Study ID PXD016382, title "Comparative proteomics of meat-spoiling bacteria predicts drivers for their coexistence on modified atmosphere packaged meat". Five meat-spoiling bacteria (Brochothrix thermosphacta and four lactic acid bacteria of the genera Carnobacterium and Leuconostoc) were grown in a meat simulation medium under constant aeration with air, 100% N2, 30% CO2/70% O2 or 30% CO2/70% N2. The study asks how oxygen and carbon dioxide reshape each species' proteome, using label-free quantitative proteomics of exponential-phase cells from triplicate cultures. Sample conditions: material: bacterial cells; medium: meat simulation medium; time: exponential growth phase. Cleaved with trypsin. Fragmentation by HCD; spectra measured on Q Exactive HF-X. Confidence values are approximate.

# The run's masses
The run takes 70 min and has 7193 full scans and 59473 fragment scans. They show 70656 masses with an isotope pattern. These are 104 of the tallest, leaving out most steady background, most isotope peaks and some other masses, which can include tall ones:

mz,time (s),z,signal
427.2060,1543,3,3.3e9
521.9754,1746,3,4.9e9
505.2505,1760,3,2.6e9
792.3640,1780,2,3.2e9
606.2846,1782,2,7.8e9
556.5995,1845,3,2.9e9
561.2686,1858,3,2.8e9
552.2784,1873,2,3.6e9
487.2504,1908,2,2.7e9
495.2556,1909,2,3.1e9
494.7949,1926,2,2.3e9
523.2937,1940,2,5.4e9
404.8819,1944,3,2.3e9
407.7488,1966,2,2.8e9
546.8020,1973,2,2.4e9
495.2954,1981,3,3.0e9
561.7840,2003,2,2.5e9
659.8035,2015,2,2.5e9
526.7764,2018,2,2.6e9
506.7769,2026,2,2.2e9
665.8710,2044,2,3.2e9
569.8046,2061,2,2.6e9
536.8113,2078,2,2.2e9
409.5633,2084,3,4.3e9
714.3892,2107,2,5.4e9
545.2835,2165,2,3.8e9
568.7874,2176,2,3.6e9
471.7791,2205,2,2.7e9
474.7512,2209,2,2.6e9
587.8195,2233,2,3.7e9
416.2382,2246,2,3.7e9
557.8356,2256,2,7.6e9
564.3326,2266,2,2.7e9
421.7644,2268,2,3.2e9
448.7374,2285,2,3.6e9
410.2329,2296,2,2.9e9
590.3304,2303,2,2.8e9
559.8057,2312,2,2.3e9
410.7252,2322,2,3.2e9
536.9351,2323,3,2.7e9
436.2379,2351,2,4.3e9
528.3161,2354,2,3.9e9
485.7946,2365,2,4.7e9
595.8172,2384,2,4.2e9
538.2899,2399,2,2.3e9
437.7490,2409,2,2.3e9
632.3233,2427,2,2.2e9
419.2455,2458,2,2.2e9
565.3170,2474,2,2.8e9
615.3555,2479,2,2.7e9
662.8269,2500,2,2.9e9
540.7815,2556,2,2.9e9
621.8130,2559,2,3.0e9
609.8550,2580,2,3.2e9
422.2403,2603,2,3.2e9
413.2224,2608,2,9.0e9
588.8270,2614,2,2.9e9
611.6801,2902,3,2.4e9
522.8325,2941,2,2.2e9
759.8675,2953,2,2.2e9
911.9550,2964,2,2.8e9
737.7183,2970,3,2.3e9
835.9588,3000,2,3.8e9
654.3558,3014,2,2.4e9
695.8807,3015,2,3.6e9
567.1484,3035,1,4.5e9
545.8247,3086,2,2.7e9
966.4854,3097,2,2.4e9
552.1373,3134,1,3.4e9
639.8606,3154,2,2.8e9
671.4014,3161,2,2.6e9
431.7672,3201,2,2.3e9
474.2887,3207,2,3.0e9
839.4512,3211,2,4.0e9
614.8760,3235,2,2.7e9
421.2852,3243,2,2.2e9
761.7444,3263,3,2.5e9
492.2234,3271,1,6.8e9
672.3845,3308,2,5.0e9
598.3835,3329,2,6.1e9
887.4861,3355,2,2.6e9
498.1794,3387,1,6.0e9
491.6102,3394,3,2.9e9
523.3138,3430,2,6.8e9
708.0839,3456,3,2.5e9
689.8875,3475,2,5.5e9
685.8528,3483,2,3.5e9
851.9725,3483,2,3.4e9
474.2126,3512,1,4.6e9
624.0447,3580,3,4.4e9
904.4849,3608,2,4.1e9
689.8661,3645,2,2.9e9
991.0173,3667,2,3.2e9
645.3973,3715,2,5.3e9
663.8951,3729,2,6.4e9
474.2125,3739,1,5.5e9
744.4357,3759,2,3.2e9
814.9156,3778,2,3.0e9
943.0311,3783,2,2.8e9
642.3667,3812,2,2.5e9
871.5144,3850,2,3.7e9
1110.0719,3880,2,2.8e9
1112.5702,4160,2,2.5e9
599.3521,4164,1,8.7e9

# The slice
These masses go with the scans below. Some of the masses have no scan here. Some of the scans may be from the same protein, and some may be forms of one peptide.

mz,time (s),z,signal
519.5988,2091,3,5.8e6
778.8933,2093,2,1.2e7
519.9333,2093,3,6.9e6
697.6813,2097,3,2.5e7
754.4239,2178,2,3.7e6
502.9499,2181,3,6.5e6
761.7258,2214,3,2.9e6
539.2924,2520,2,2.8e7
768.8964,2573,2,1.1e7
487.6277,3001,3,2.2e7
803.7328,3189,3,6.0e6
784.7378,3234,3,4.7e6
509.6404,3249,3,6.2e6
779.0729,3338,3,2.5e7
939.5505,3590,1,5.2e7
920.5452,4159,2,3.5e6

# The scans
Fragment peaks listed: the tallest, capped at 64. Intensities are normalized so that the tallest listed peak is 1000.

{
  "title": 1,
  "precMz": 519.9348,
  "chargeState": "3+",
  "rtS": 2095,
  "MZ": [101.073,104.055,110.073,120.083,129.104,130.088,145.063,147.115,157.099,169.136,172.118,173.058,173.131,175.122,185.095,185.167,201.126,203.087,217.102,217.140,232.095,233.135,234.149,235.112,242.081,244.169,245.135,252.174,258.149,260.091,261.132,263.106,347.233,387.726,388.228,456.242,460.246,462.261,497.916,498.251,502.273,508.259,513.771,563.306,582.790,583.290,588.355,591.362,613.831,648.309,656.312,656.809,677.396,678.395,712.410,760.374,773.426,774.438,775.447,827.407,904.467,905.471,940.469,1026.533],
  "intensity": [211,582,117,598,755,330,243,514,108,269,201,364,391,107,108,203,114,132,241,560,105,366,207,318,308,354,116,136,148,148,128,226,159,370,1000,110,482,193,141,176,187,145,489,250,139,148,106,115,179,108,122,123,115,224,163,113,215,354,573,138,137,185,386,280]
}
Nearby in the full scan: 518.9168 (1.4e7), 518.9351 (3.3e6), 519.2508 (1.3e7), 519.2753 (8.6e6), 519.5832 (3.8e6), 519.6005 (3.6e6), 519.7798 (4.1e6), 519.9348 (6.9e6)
Identified fragments: 101.073 = imm Q, 110.073 = imm H, 129.104 = y1-H2O, 130.088 = y1-NH3, 145.063 = a2, 147.115 = y1, 173.058 = b2, 232.095 = a3, 234.149 = y2, 242.081 = b3-H2O, 258.149 = internal TVG, 260.091 = b3, 347.233 = y3, 462.261 = y4, 508.259 = internal EQHI, 513.771 = y9^2+, 563.306 = y10^2+, 613.831 = y11^2+, 712.410 = y6, 1026.533 = y9
Call: DGSATVGEQHIDLSK at M+1
Confidence: very high, 99%
From: DNA-binding response regulator (CKN69_08240, A0A2R7ZZC3)

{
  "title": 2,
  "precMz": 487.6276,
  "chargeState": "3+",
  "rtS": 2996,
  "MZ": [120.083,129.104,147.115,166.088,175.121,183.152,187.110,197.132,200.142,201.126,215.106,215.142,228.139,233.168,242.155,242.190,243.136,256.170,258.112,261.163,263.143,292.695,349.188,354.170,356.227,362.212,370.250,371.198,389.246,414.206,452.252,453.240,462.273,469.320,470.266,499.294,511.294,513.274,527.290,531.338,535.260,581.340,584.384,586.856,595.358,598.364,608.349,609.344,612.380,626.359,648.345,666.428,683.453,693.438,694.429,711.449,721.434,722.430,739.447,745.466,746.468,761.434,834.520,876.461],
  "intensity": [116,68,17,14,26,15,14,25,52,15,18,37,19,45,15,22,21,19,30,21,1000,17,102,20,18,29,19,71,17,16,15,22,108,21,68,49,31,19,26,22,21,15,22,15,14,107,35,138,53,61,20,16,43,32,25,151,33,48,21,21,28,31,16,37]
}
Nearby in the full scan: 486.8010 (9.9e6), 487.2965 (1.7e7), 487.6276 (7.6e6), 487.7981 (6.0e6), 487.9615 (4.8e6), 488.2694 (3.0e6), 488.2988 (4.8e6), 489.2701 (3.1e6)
Identified fragments: 120.083 = imm F, 175.121 = y1, 215.142 = a2, 243.136 = b2, 349.188 = y3, 462.273 = y4, 511.294 = b5-H2O, 584.384 = internal PILFI, 598.364 = a6, 608.349 = b6-H2O, 609.344 = y5, 626.359 = b6, 711.449 = a7, 721.434 = b7-H2O, 722.430 = y6, 739.447 = b7, 834.520 = b8-H2O
Call: EISKAPILFISSR
Confidence: very high, 99%
From: DNA-binding response regulator (CKN69_08240, A0A2R7ZZC3)
Probably mixed in: VDLLC[+57.0215]LDK (2+), giving 147.115 = y1, 215.106 = b2, 535.260 = y4, 648.345 = y5, 761.434 = y6, 876.461 = y7

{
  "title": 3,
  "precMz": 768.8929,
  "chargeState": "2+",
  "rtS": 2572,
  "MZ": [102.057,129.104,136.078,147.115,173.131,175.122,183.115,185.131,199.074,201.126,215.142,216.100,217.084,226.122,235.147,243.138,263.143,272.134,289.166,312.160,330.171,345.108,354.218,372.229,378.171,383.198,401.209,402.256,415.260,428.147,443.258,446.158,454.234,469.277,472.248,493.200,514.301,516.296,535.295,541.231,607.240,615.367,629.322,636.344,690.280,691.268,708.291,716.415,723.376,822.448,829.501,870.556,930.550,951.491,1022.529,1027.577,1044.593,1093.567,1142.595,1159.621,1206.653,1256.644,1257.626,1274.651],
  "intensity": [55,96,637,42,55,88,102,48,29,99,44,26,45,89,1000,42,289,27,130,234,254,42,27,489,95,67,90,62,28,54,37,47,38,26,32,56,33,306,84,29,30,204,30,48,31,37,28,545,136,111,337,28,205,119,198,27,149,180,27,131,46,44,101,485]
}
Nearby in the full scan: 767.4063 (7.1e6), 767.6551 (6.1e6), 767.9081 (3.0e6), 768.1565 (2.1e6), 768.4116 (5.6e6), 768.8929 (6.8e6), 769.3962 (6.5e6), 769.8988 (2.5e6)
Identified fragments: 136.078 = imm Y, 175.122 = y1, 215.142 = internal TL, 216.100 = internal NT, 235.147 = a2, 263.143 = b2, 289.166 = y2, 345.108 = internal DDN, 378.171 = b3, 415.260 = internal TLTV, 446.158 = internal DDNT, 493.200 = b4, 516.296 = y4, 607.240 = b5, 615.367 = y5, 629.322 = y11-NH3^2+, 690.280 = b6-H2O, 691.268 = b6-NH3, 708.291 = b6, 716.415 = y6, 829.501 = y7, 930.550 = y8, 1044.593 = y9, 1142.595 = y10-NH3, 1159.621 = y10, 1256.644 = y11-H2O, 1257.626 = y11-NH3, 1274.651 = y11
Call: YVDDNTLTVNINR
Confidence: high, 90%
From: DNA-binding response regulator (CKN69_08240, A0A2R7ZZC3)
Probably mixed in: LSELAAEVSTYPQK (2+), giving 147.115 = y1, 201.126 = b2, 330.171 = b3, 372.229 = y3, 443.258 = b4, 535.295 = y4, 636.344 = y5, 723.376 = y6, 822.448 = y7, 951.491 = y8, 1022.529 = y9, 1093.567 = y10, 1206.653 = y11

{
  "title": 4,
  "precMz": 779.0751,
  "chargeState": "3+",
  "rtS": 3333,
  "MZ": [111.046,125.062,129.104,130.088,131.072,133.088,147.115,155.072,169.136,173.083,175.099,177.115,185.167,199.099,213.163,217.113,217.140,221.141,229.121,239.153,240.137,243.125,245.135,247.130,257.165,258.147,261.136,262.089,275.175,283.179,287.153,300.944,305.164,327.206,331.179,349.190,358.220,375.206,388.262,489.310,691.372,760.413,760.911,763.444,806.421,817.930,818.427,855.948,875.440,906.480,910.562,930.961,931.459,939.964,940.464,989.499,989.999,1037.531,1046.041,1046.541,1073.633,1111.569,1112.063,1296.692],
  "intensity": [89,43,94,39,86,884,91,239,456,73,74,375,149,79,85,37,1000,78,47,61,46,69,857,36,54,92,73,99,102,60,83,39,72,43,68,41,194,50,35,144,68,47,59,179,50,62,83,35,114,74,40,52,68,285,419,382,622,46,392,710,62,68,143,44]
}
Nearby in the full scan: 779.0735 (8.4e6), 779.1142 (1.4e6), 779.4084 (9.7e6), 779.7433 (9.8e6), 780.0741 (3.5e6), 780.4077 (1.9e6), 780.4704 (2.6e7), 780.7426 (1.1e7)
Identified fragments: 129.104 = y1-H2O, 130.088 = y1-NH3, 147.115 = y1, 217.140 = a2, 245.135 = b2, 257.165 = y2-H2O, 258.147 = y2-NH3, 275.175 = y2, 358.220 = b3, 388.262 = y3, 489.310 = y4, 691.372 = y6, 760.413 = y13^2+, 760.911 = y13^2+ iso1, 817.930 = y14^2+, 818.427 = y14^2+ iso1, 875.440 = y15^2+, 930.961 = y16-H2O^2+, 931.459 = y16-NH3^2+, 939.964 = y16^2+, 940.464 = y16^2+ iso1, 989.499 = y17^2+, 989.999 = y17^2+ iso1, 1037.531 = y18-NH3^2+, 1046.041 = y18^2+, 1046.541 = y18^2+ iso1, 1111.569 = y19^2+, 1112.063 = y19^2+ iso1
Call: IMIVEDDETIRDTISDTLQK
Confidence: very high, 99%
From: DNA-binding response regulator (CKN69_08240, A0A2R7ZZC3)

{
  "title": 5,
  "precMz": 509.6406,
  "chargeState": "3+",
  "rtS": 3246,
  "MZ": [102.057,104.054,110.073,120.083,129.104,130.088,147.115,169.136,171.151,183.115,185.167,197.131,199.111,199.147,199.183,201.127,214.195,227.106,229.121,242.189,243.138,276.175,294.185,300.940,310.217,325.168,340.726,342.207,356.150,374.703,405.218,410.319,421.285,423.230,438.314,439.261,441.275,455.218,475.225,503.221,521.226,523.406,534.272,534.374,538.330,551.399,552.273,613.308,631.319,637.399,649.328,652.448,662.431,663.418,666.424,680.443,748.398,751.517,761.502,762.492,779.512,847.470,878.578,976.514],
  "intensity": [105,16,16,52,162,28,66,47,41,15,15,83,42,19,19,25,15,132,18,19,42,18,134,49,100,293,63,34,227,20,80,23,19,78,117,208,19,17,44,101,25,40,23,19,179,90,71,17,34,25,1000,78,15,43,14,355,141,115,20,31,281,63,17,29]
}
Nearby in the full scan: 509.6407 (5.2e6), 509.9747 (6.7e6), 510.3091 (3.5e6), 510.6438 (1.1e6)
Identified fragments: 102.057 = imm E, 120.083 = imm F, 129.104 = y1-H2O, 130.088 = y1-NH3, 147.115 = y1, 169.136 = internal PV-CO, 171.151 = internal VV-CO, 197.131 = internal PV, 199.111 = internal PE-CO, 199.147 = internal VV, 201.127 = internal EV-CO, 214.195 = a2, 227.106 = internal PE, 229.121 = internal EV, 242.189 = b2, 243.138 = internal LE, 276.175 = y2-H2O, 294.185 = y2, 310.217 = internal IPV, 325.168 = y5^2+, 340.726 = b6^2+, 342.207 = internal VLE, 356.150 = internal PEE, 374.703 = y6^2+, 405.218 = y3-H2O, 410.319 = a4, 421.285 = b4-NH3, 423.230 = y3, 438.314 = b4, 439.261 = internal PVLE, 441.275 = internal VLEV, 455.218 = internal VPEE, 503.221 = internal PEEF, 523.406 = a5, 534.374 = b5-NH3, 538.330 = internal PVLEV, 551.399 = b5, 552.273 = y4, 631.319 = y5-H2O, 637.399 = internal PVLEVV, 649.328 = y5, 652.448 = a6, 662.431 = b6-H2O, 663.418 = b6-NH3, 680.443 = b6, 748.398 = y6, 751.517 = a7, 761.502 = b7-H2O, 762.492 = b7-NH3, 779.512 = b7, 847.470 = y7, 878.578 = b8, 976.514 = y8
Call: KIPVLEVVPEEFK
Confidence: very high, 99%
From: S9 family serine peptidase (CKN69_03205, A0A2R7ZQP2)

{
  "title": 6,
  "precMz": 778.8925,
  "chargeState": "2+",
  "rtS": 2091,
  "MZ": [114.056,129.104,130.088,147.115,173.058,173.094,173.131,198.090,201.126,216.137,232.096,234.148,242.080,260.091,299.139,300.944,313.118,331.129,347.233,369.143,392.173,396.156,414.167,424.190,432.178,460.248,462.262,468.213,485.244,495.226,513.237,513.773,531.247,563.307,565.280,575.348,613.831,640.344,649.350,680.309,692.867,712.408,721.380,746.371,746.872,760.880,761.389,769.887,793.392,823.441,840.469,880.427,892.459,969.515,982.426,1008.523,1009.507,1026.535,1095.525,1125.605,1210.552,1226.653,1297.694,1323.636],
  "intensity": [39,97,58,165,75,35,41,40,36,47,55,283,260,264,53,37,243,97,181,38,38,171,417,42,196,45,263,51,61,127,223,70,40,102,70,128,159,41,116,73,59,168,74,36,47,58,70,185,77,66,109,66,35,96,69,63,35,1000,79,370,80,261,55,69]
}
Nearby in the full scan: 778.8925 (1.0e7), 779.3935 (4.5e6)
Identified fragments: 129.104 = y1-H2O, 130.088 = y1-NH3, 147.115 = y1, 173.058 = b2, 173.094 = internal AT, 173.131 = internal TV-CO, 201.126 = internal TV, 216.137 = y2-H2O, 232.096 = a3, 234.148 = y2, 242.080 = b3-H2O, 260.091 = b3, 313.118 = b4-H2O, 331.129 = b4, 347.233 = y3, 414.167 = b5-H2O, 432.178 = b5, 462.262 = y4, 513.237 = b6-H2O, 513.773 = y9^2+, 531.247 = b6, 563.307 = y10^2+, 575.348 = y5, 613.831 = y11^2+, 640.344 = y12-H2O^2+, 649.350 = y12^2+, 692.867 = y13^2+, 712.408 = y6, 721.380 = y14^2+, 769.887 = p-H2O^2+, 823.441 = y7-NH3, 840.469 = y7, 969.515 = y8, 1008.523 = y9-H2O, 1009.507 = y9-NH3, 1026.535 = y9, 1095.525 = b11, 1125.605 = y10, 1210.552 = b12, 1226.653 = y11, 1297.694 = y12, 1323.636 = b13
Call: DGSATVGEQHIDLSK
Confidence: very high, 99%
From: DNA-binding response regulator (CKN69_08240, A0A2R7ZZC3)

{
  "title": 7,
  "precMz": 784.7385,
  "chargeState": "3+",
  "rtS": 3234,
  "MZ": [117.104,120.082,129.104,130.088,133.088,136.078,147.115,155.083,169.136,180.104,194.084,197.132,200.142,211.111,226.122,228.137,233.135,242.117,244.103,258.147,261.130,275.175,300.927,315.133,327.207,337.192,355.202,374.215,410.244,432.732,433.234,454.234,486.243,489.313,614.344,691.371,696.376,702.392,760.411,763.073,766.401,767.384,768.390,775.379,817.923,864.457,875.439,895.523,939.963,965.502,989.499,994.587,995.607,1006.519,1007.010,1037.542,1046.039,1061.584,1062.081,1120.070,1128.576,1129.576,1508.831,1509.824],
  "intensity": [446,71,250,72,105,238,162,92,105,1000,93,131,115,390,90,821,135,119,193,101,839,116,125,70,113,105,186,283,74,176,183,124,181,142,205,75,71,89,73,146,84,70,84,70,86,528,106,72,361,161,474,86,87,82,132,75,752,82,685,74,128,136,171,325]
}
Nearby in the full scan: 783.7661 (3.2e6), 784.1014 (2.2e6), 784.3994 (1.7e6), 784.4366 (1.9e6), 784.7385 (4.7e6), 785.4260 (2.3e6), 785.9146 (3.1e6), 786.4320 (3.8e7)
Identified fragments: 129.104 = y1-H2O, 130.088 = y1-NH3, 147.115 = y1, 197.132 = b2-CH4SO, 233.135 = a2, 258.147 = y2-NH3, 261.130 = b2, 275.175 = y2, 374.215 = b3, 489.313 = y4, 691.371 = y6, 760.411 = y13^2+, 763.073 = p-CH4SO^3+, 768.390 = b7-CH4SO, 817.923 = y14^2+, 875.439 = y15^2+, 939.963 = y16^2+, 989.499 = y17^2+, 1046.039 = y18^2+
Call: IM[+15.9949]IVEDDETIRDTISDTLQK at M+1
Confidence: very high, 99%
From: DNA-binding response regulator (CKN69_08240, A0A2R7ZZC3)

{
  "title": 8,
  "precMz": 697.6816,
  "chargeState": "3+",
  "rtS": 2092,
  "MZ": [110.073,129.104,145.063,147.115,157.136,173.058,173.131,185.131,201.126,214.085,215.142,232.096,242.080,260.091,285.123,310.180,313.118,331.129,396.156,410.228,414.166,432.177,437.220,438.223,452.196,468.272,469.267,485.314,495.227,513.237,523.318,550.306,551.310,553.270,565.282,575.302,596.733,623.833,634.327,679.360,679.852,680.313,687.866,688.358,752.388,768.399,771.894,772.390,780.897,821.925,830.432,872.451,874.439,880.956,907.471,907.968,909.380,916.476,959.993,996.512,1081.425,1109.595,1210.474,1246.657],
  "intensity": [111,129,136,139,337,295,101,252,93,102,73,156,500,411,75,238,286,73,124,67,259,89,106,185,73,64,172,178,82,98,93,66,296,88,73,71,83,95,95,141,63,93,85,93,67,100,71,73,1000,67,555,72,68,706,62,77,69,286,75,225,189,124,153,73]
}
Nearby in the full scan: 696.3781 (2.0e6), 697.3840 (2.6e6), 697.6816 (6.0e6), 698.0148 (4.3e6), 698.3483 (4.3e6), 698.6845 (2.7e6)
Relative to scan 6, the neutral mass is about 534.25 Da heavier. Shared peaks include scan 6's b2, b3, b4, b5 and y1. Moved by the same mass, divided by the ion's charge: scan 6's y2 to 768.399 (y6 here), y4 to 996.512 (y8 here), y5 to 1109.595 (y9 here), y6 to 1246.657 (y10 here), y9^2+ to 780.897 (y13^2+ here).
Identified fragments: 110.073 = imm H, 129.104 = y1-H2O, 145.063 = a2, 147.115 = y1, 173.058 = b2, 173.131 = internal TV-CO, 201.126 = internal TV, 232.096 = a3, 242.080 = b3-H2O, 260.091 = b3, 310.180 = y2, 313.118 = b4-H2O, 331.129 = b4, 414.166 = b5-H2O, 432.177 = b5, 452.196 = internal GEQH, 513.237 = b6-H2O, 553.270 = y4, 623.833 = y10^2+, 687.866 = y11^2+, 752.388 = y12^2+, 768.399 = y6, 771.894 = y13-H2O^2+, 772.390 = y13-NH3^2+, 780.897 = y13^2+, 821.925 = y14-NH3^2+, 830.432 = y14^2+, 872.451 = y15-NH3^2+, 880.956 = y15^2+, 907.471 = y16-H2O^2+, 907.968 = y16-NH3^2+, 916.476 = y16^2+, 959.993 = y17^2+, 996.512 = y8, 1109.595 = y9, 1246.657 = y10
Call: DGSATVGEQHIDLSKNEYK
Confidence: very high, 99%
From: DNA-binding response regulator (CKN69_08240, A0A2R7ZZC3)

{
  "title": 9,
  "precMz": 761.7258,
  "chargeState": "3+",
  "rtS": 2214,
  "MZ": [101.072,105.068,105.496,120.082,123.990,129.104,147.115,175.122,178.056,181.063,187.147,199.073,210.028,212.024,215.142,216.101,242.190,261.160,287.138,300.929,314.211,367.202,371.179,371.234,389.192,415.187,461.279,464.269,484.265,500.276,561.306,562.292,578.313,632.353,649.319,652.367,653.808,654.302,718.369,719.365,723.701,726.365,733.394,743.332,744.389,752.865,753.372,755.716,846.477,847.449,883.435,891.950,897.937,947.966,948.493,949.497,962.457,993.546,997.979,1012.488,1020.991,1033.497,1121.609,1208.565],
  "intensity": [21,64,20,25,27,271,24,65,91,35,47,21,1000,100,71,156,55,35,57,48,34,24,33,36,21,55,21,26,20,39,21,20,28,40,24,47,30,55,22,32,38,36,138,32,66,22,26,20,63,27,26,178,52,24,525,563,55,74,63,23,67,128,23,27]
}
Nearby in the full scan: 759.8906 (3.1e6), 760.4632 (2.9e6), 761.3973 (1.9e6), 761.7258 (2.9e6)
Identified fragments: 101.072 = imm Q, 120.082 = imm F, 175.122 = y1, 242.190 = b2, 287.138 = y2-NH3, 367.202 = y6^2+, 371.234 = b3, 500.276 = b4, 561.306 = y4, 723.701 = y18^3+, 726.365 = y12^2+, 733.394 = y6, 753.372 = y13-NH3^2+, 755.716 = p-NH3^3+, 846.477 = y7, 883.435 = y15-NH3^2+, 891.950 = y15^2+, 947.966 = y16-NH3^2+, 993.546 = y8, 1012.488 = y17-NH3^2+, 1020.991 = y17^2+, 1121.609 = y9
Call: IKEEPYAENSQFITAEKER at M+1
Confidence: very high, 99%
From: S9 family serine peptidase (CKN69_03205, A0A2R7ZQP2)

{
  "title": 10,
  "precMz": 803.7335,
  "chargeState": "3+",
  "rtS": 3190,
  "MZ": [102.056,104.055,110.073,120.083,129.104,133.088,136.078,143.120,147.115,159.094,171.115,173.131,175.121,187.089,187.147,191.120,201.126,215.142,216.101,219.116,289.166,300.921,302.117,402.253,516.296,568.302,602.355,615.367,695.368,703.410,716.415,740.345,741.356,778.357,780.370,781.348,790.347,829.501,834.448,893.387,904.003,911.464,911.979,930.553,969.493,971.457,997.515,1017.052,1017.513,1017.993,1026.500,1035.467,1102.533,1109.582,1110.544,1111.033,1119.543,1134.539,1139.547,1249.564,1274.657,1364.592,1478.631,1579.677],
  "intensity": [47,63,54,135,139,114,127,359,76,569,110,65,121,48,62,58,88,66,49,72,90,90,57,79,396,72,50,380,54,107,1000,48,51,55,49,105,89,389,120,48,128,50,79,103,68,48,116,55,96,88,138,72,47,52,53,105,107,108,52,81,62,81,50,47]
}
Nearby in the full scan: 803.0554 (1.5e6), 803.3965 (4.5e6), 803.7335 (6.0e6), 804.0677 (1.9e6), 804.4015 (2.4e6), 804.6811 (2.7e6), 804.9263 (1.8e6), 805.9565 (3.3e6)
Identified fragments: 102.056 = imm E, 136.078 = imm Y, 143.120 = a2, 159.094 = imm W, 171.115 = b2, 173.131 = internal TV-CO, 175.121 = y1, 187.147 = internal TL-CO, 201.126 = internal TV, 215.142 = internal TL, 216.101 = internal NT, 289.166 = y2, 302.117 = internal WD, 402.253 = y3, 516.296 = y4, 615.367 = y5, 716.415 = y6, 781.348 = b13-H2O^2+, 790.347 = b13^2+, 829.501 = y7, 911.464 = y15^2+, 930.553 = y8, 1017.993 = y17-NH3^2+, 1026.500 = y17^2+, 1035.467 = b8, 1110.544 = y18-H2O^2+, 1111.033 = y18-NH3^2+, 1119.543 = y18^2+, 1134.539 = b9, 1249.564 = b10, 1274.657 = y11, 1364.592 = b11, 1478.631 = b12, 1579.677 = b13
Call: GLWDDERYVDDNTLTVNINR at M+1
Confidence: very high, 99%
From: DNA-binding response regulator (CKN69_08240, A0A2R7ZZC3)

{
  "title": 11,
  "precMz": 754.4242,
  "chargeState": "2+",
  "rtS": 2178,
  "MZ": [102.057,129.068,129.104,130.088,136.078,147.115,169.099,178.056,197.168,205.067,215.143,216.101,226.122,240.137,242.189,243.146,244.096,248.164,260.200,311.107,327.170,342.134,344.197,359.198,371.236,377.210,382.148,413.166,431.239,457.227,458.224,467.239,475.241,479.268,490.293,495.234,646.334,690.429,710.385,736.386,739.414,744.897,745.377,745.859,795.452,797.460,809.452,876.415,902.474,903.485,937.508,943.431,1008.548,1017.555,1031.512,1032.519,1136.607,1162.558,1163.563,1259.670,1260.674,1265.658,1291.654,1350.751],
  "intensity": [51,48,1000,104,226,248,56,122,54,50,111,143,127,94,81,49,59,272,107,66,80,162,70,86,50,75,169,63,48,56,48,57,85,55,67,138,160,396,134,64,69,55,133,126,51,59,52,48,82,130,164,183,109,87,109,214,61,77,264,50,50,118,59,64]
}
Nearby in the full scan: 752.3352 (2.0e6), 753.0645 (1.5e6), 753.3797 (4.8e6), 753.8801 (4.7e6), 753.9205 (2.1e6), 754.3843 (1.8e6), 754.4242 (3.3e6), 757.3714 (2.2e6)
Identified fragments: 102.057 = imm E, 129.104 = y1-H2O, 130.088 = y1-NH3, 136.078 = imm Y, 147.115 = y1, 242.189 = b2, 248.164 = y2, 359.198 = y3-H2O, 371.236 = b3, 377.210 = y3, 490.293 = y4, 710.385 = y6, 797.460 = b8, 809.452 = y7, 937.508 = y9, 1008.548 = y10, 1017.555 = b10, 1136.607 = y11, 1259.670 = b12, 1260.674 = b12 iso1, 1265.658 = y12
Call: KIEQAGAVGYIETK at M+1
Confidence: very high, 99%
From: DNA-binding response regulator (CKN69_08240, A0A2R7ZZC3)

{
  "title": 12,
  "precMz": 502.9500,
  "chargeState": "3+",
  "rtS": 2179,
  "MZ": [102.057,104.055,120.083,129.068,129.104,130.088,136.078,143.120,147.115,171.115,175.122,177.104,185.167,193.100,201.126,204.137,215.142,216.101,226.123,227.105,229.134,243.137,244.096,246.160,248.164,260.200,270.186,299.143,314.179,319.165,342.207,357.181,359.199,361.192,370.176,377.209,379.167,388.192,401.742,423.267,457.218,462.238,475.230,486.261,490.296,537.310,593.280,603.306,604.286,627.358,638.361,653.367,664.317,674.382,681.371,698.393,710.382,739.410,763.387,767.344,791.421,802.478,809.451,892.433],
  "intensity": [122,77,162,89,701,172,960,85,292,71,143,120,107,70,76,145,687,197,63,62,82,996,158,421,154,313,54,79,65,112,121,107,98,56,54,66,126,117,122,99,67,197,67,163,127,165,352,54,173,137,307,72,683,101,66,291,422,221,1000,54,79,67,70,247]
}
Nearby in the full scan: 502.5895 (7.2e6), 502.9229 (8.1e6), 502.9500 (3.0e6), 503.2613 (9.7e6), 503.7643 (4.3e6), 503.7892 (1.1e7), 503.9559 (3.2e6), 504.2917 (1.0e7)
Identified fragments: 102.057 = imm E, 129.104 = y1-H2O, 130.088 = y1-NH3, 136.078 = imm Y, 147.115 = y1, 248.164 = y2, 314.179 = b6^2+, 359.199 = y3-H2O, 377.209 = y3, 490.296 = y4, 627.358 = b6, 681.371 = b7-NH3, 698.393 = b7, 710.382 = y6, 809.451 = y7
Call: KIEQAGAVGYIETK
Confidence: very high, 99%
From: DNA-binding response regulator (CKN69_08240, A0A2R7ZZC3)

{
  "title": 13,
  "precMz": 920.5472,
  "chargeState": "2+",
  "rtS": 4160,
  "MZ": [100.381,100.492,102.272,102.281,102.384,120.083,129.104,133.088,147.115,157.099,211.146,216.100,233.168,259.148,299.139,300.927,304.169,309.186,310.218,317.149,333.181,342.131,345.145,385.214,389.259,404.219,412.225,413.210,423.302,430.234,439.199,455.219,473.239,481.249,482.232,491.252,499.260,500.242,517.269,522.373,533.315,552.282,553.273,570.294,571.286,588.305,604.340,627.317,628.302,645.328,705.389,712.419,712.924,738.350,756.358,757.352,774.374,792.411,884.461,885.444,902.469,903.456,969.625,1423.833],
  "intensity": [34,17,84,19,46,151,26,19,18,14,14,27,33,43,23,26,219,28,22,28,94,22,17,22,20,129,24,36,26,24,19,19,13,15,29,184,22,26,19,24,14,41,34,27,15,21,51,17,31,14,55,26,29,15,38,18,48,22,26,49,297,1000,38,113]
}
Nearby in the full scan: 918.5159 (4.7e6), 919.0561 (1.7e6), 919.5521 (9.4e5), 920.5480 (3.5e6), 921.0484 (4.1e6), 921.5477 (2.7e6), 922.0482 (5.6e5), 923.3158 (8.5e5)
Identified fragments: 120.083 = imm F, 129.104 = a2, 147.115 = y1, 157.099 = b2, 304.169 = b3, 533.315 = y4, 712.419 = y12^2+, 712.924 = y12^2+ iso1, 969.625 = y8, 1423.833 = y12
Call: GVFIPEDLPLLLSWIK
Confidence: high, 90%
From: S9 family serine peptidase (CKN69_03205, A0A2R7ZQP2)

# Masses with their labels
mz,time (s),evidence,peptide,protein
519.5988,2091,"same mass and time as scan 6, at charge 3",DGSATVGEQHIDLSK,DNA-binding response regulator (A0A2R7ZZC3)
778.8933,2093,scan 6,DGSATVGEQHIDLSK,DNA-binding response regulator (A0A2R7ZZC3)
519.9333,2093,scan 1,DGSATVGEQHIDLSK at M+1,DNA-binding response regulator (A0A2R7ZZC3)
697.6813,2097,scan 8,DGSATVGEQHIDLSKNEYK,DNA-binding response regulator (A0A2R7ZZC3)
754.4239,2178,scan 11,KIEQAGAVGYIETK at M+1,DNA-binding response regulator (A0A2R7ZZC3)
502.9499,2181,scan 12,KIEQAGAVGYIETK,DNA-binding response regulator (A0A2R7ZZC3)
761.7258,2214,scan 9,IKEEPYAENSQFITAEKER at M+1,S9 family serine peptidase (A0A2R7ZQP2)
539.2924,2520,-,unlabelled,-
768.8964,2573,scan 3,YVDDNTLTVNINR,DNA-binding response regulator (A0A2R7ZZC3)
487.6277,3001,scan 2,EISKAPILFISSR,DNA-binding response regulator (A0A2R7ZZC3)
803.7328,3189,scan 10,GLWDDERYVDDNTLTVNINR at M+1,DNA-binding response regulator (A0A2R7ZZC3)
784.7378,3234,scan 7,IM[+15.9949]IVEDDETIRDTISDTLQK at M+1,DNA-binding response regulator (A0A2R7ZZC3)
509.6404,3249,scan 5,KIPVLEVVPEEFK,S9 family serine peptidase (A0A2R7ZQP2)
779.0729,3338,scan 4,IMIVEDDETIRDTISDTLQK,DNA-binding response regulator (A0A2R7ZZC3)
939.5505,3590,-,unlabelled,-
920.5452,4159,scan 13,GVFIPEDLPLLLSWIK,S9 family serine peptidase (A0A2R7ZQP2)

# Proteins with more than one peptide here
- Scans 1, 2, 3, 4, 6, 7, 8, 10, 11 and 12: 7 peptides of DNA-binding response regulator (CKN69_08240, A0A2R7ZZC3). These scans cover residues 4-23, 69-81, 141-159, 180-199 and 203-216 of its 224 residues.
- Scans 5, 9 and 13: 3 peptides of S9 family serine peptidase (CKN69_03205, A0A2R7ZQP2). These scans cover residues 12-24, 160-175 and 214-232 of its 253 residues.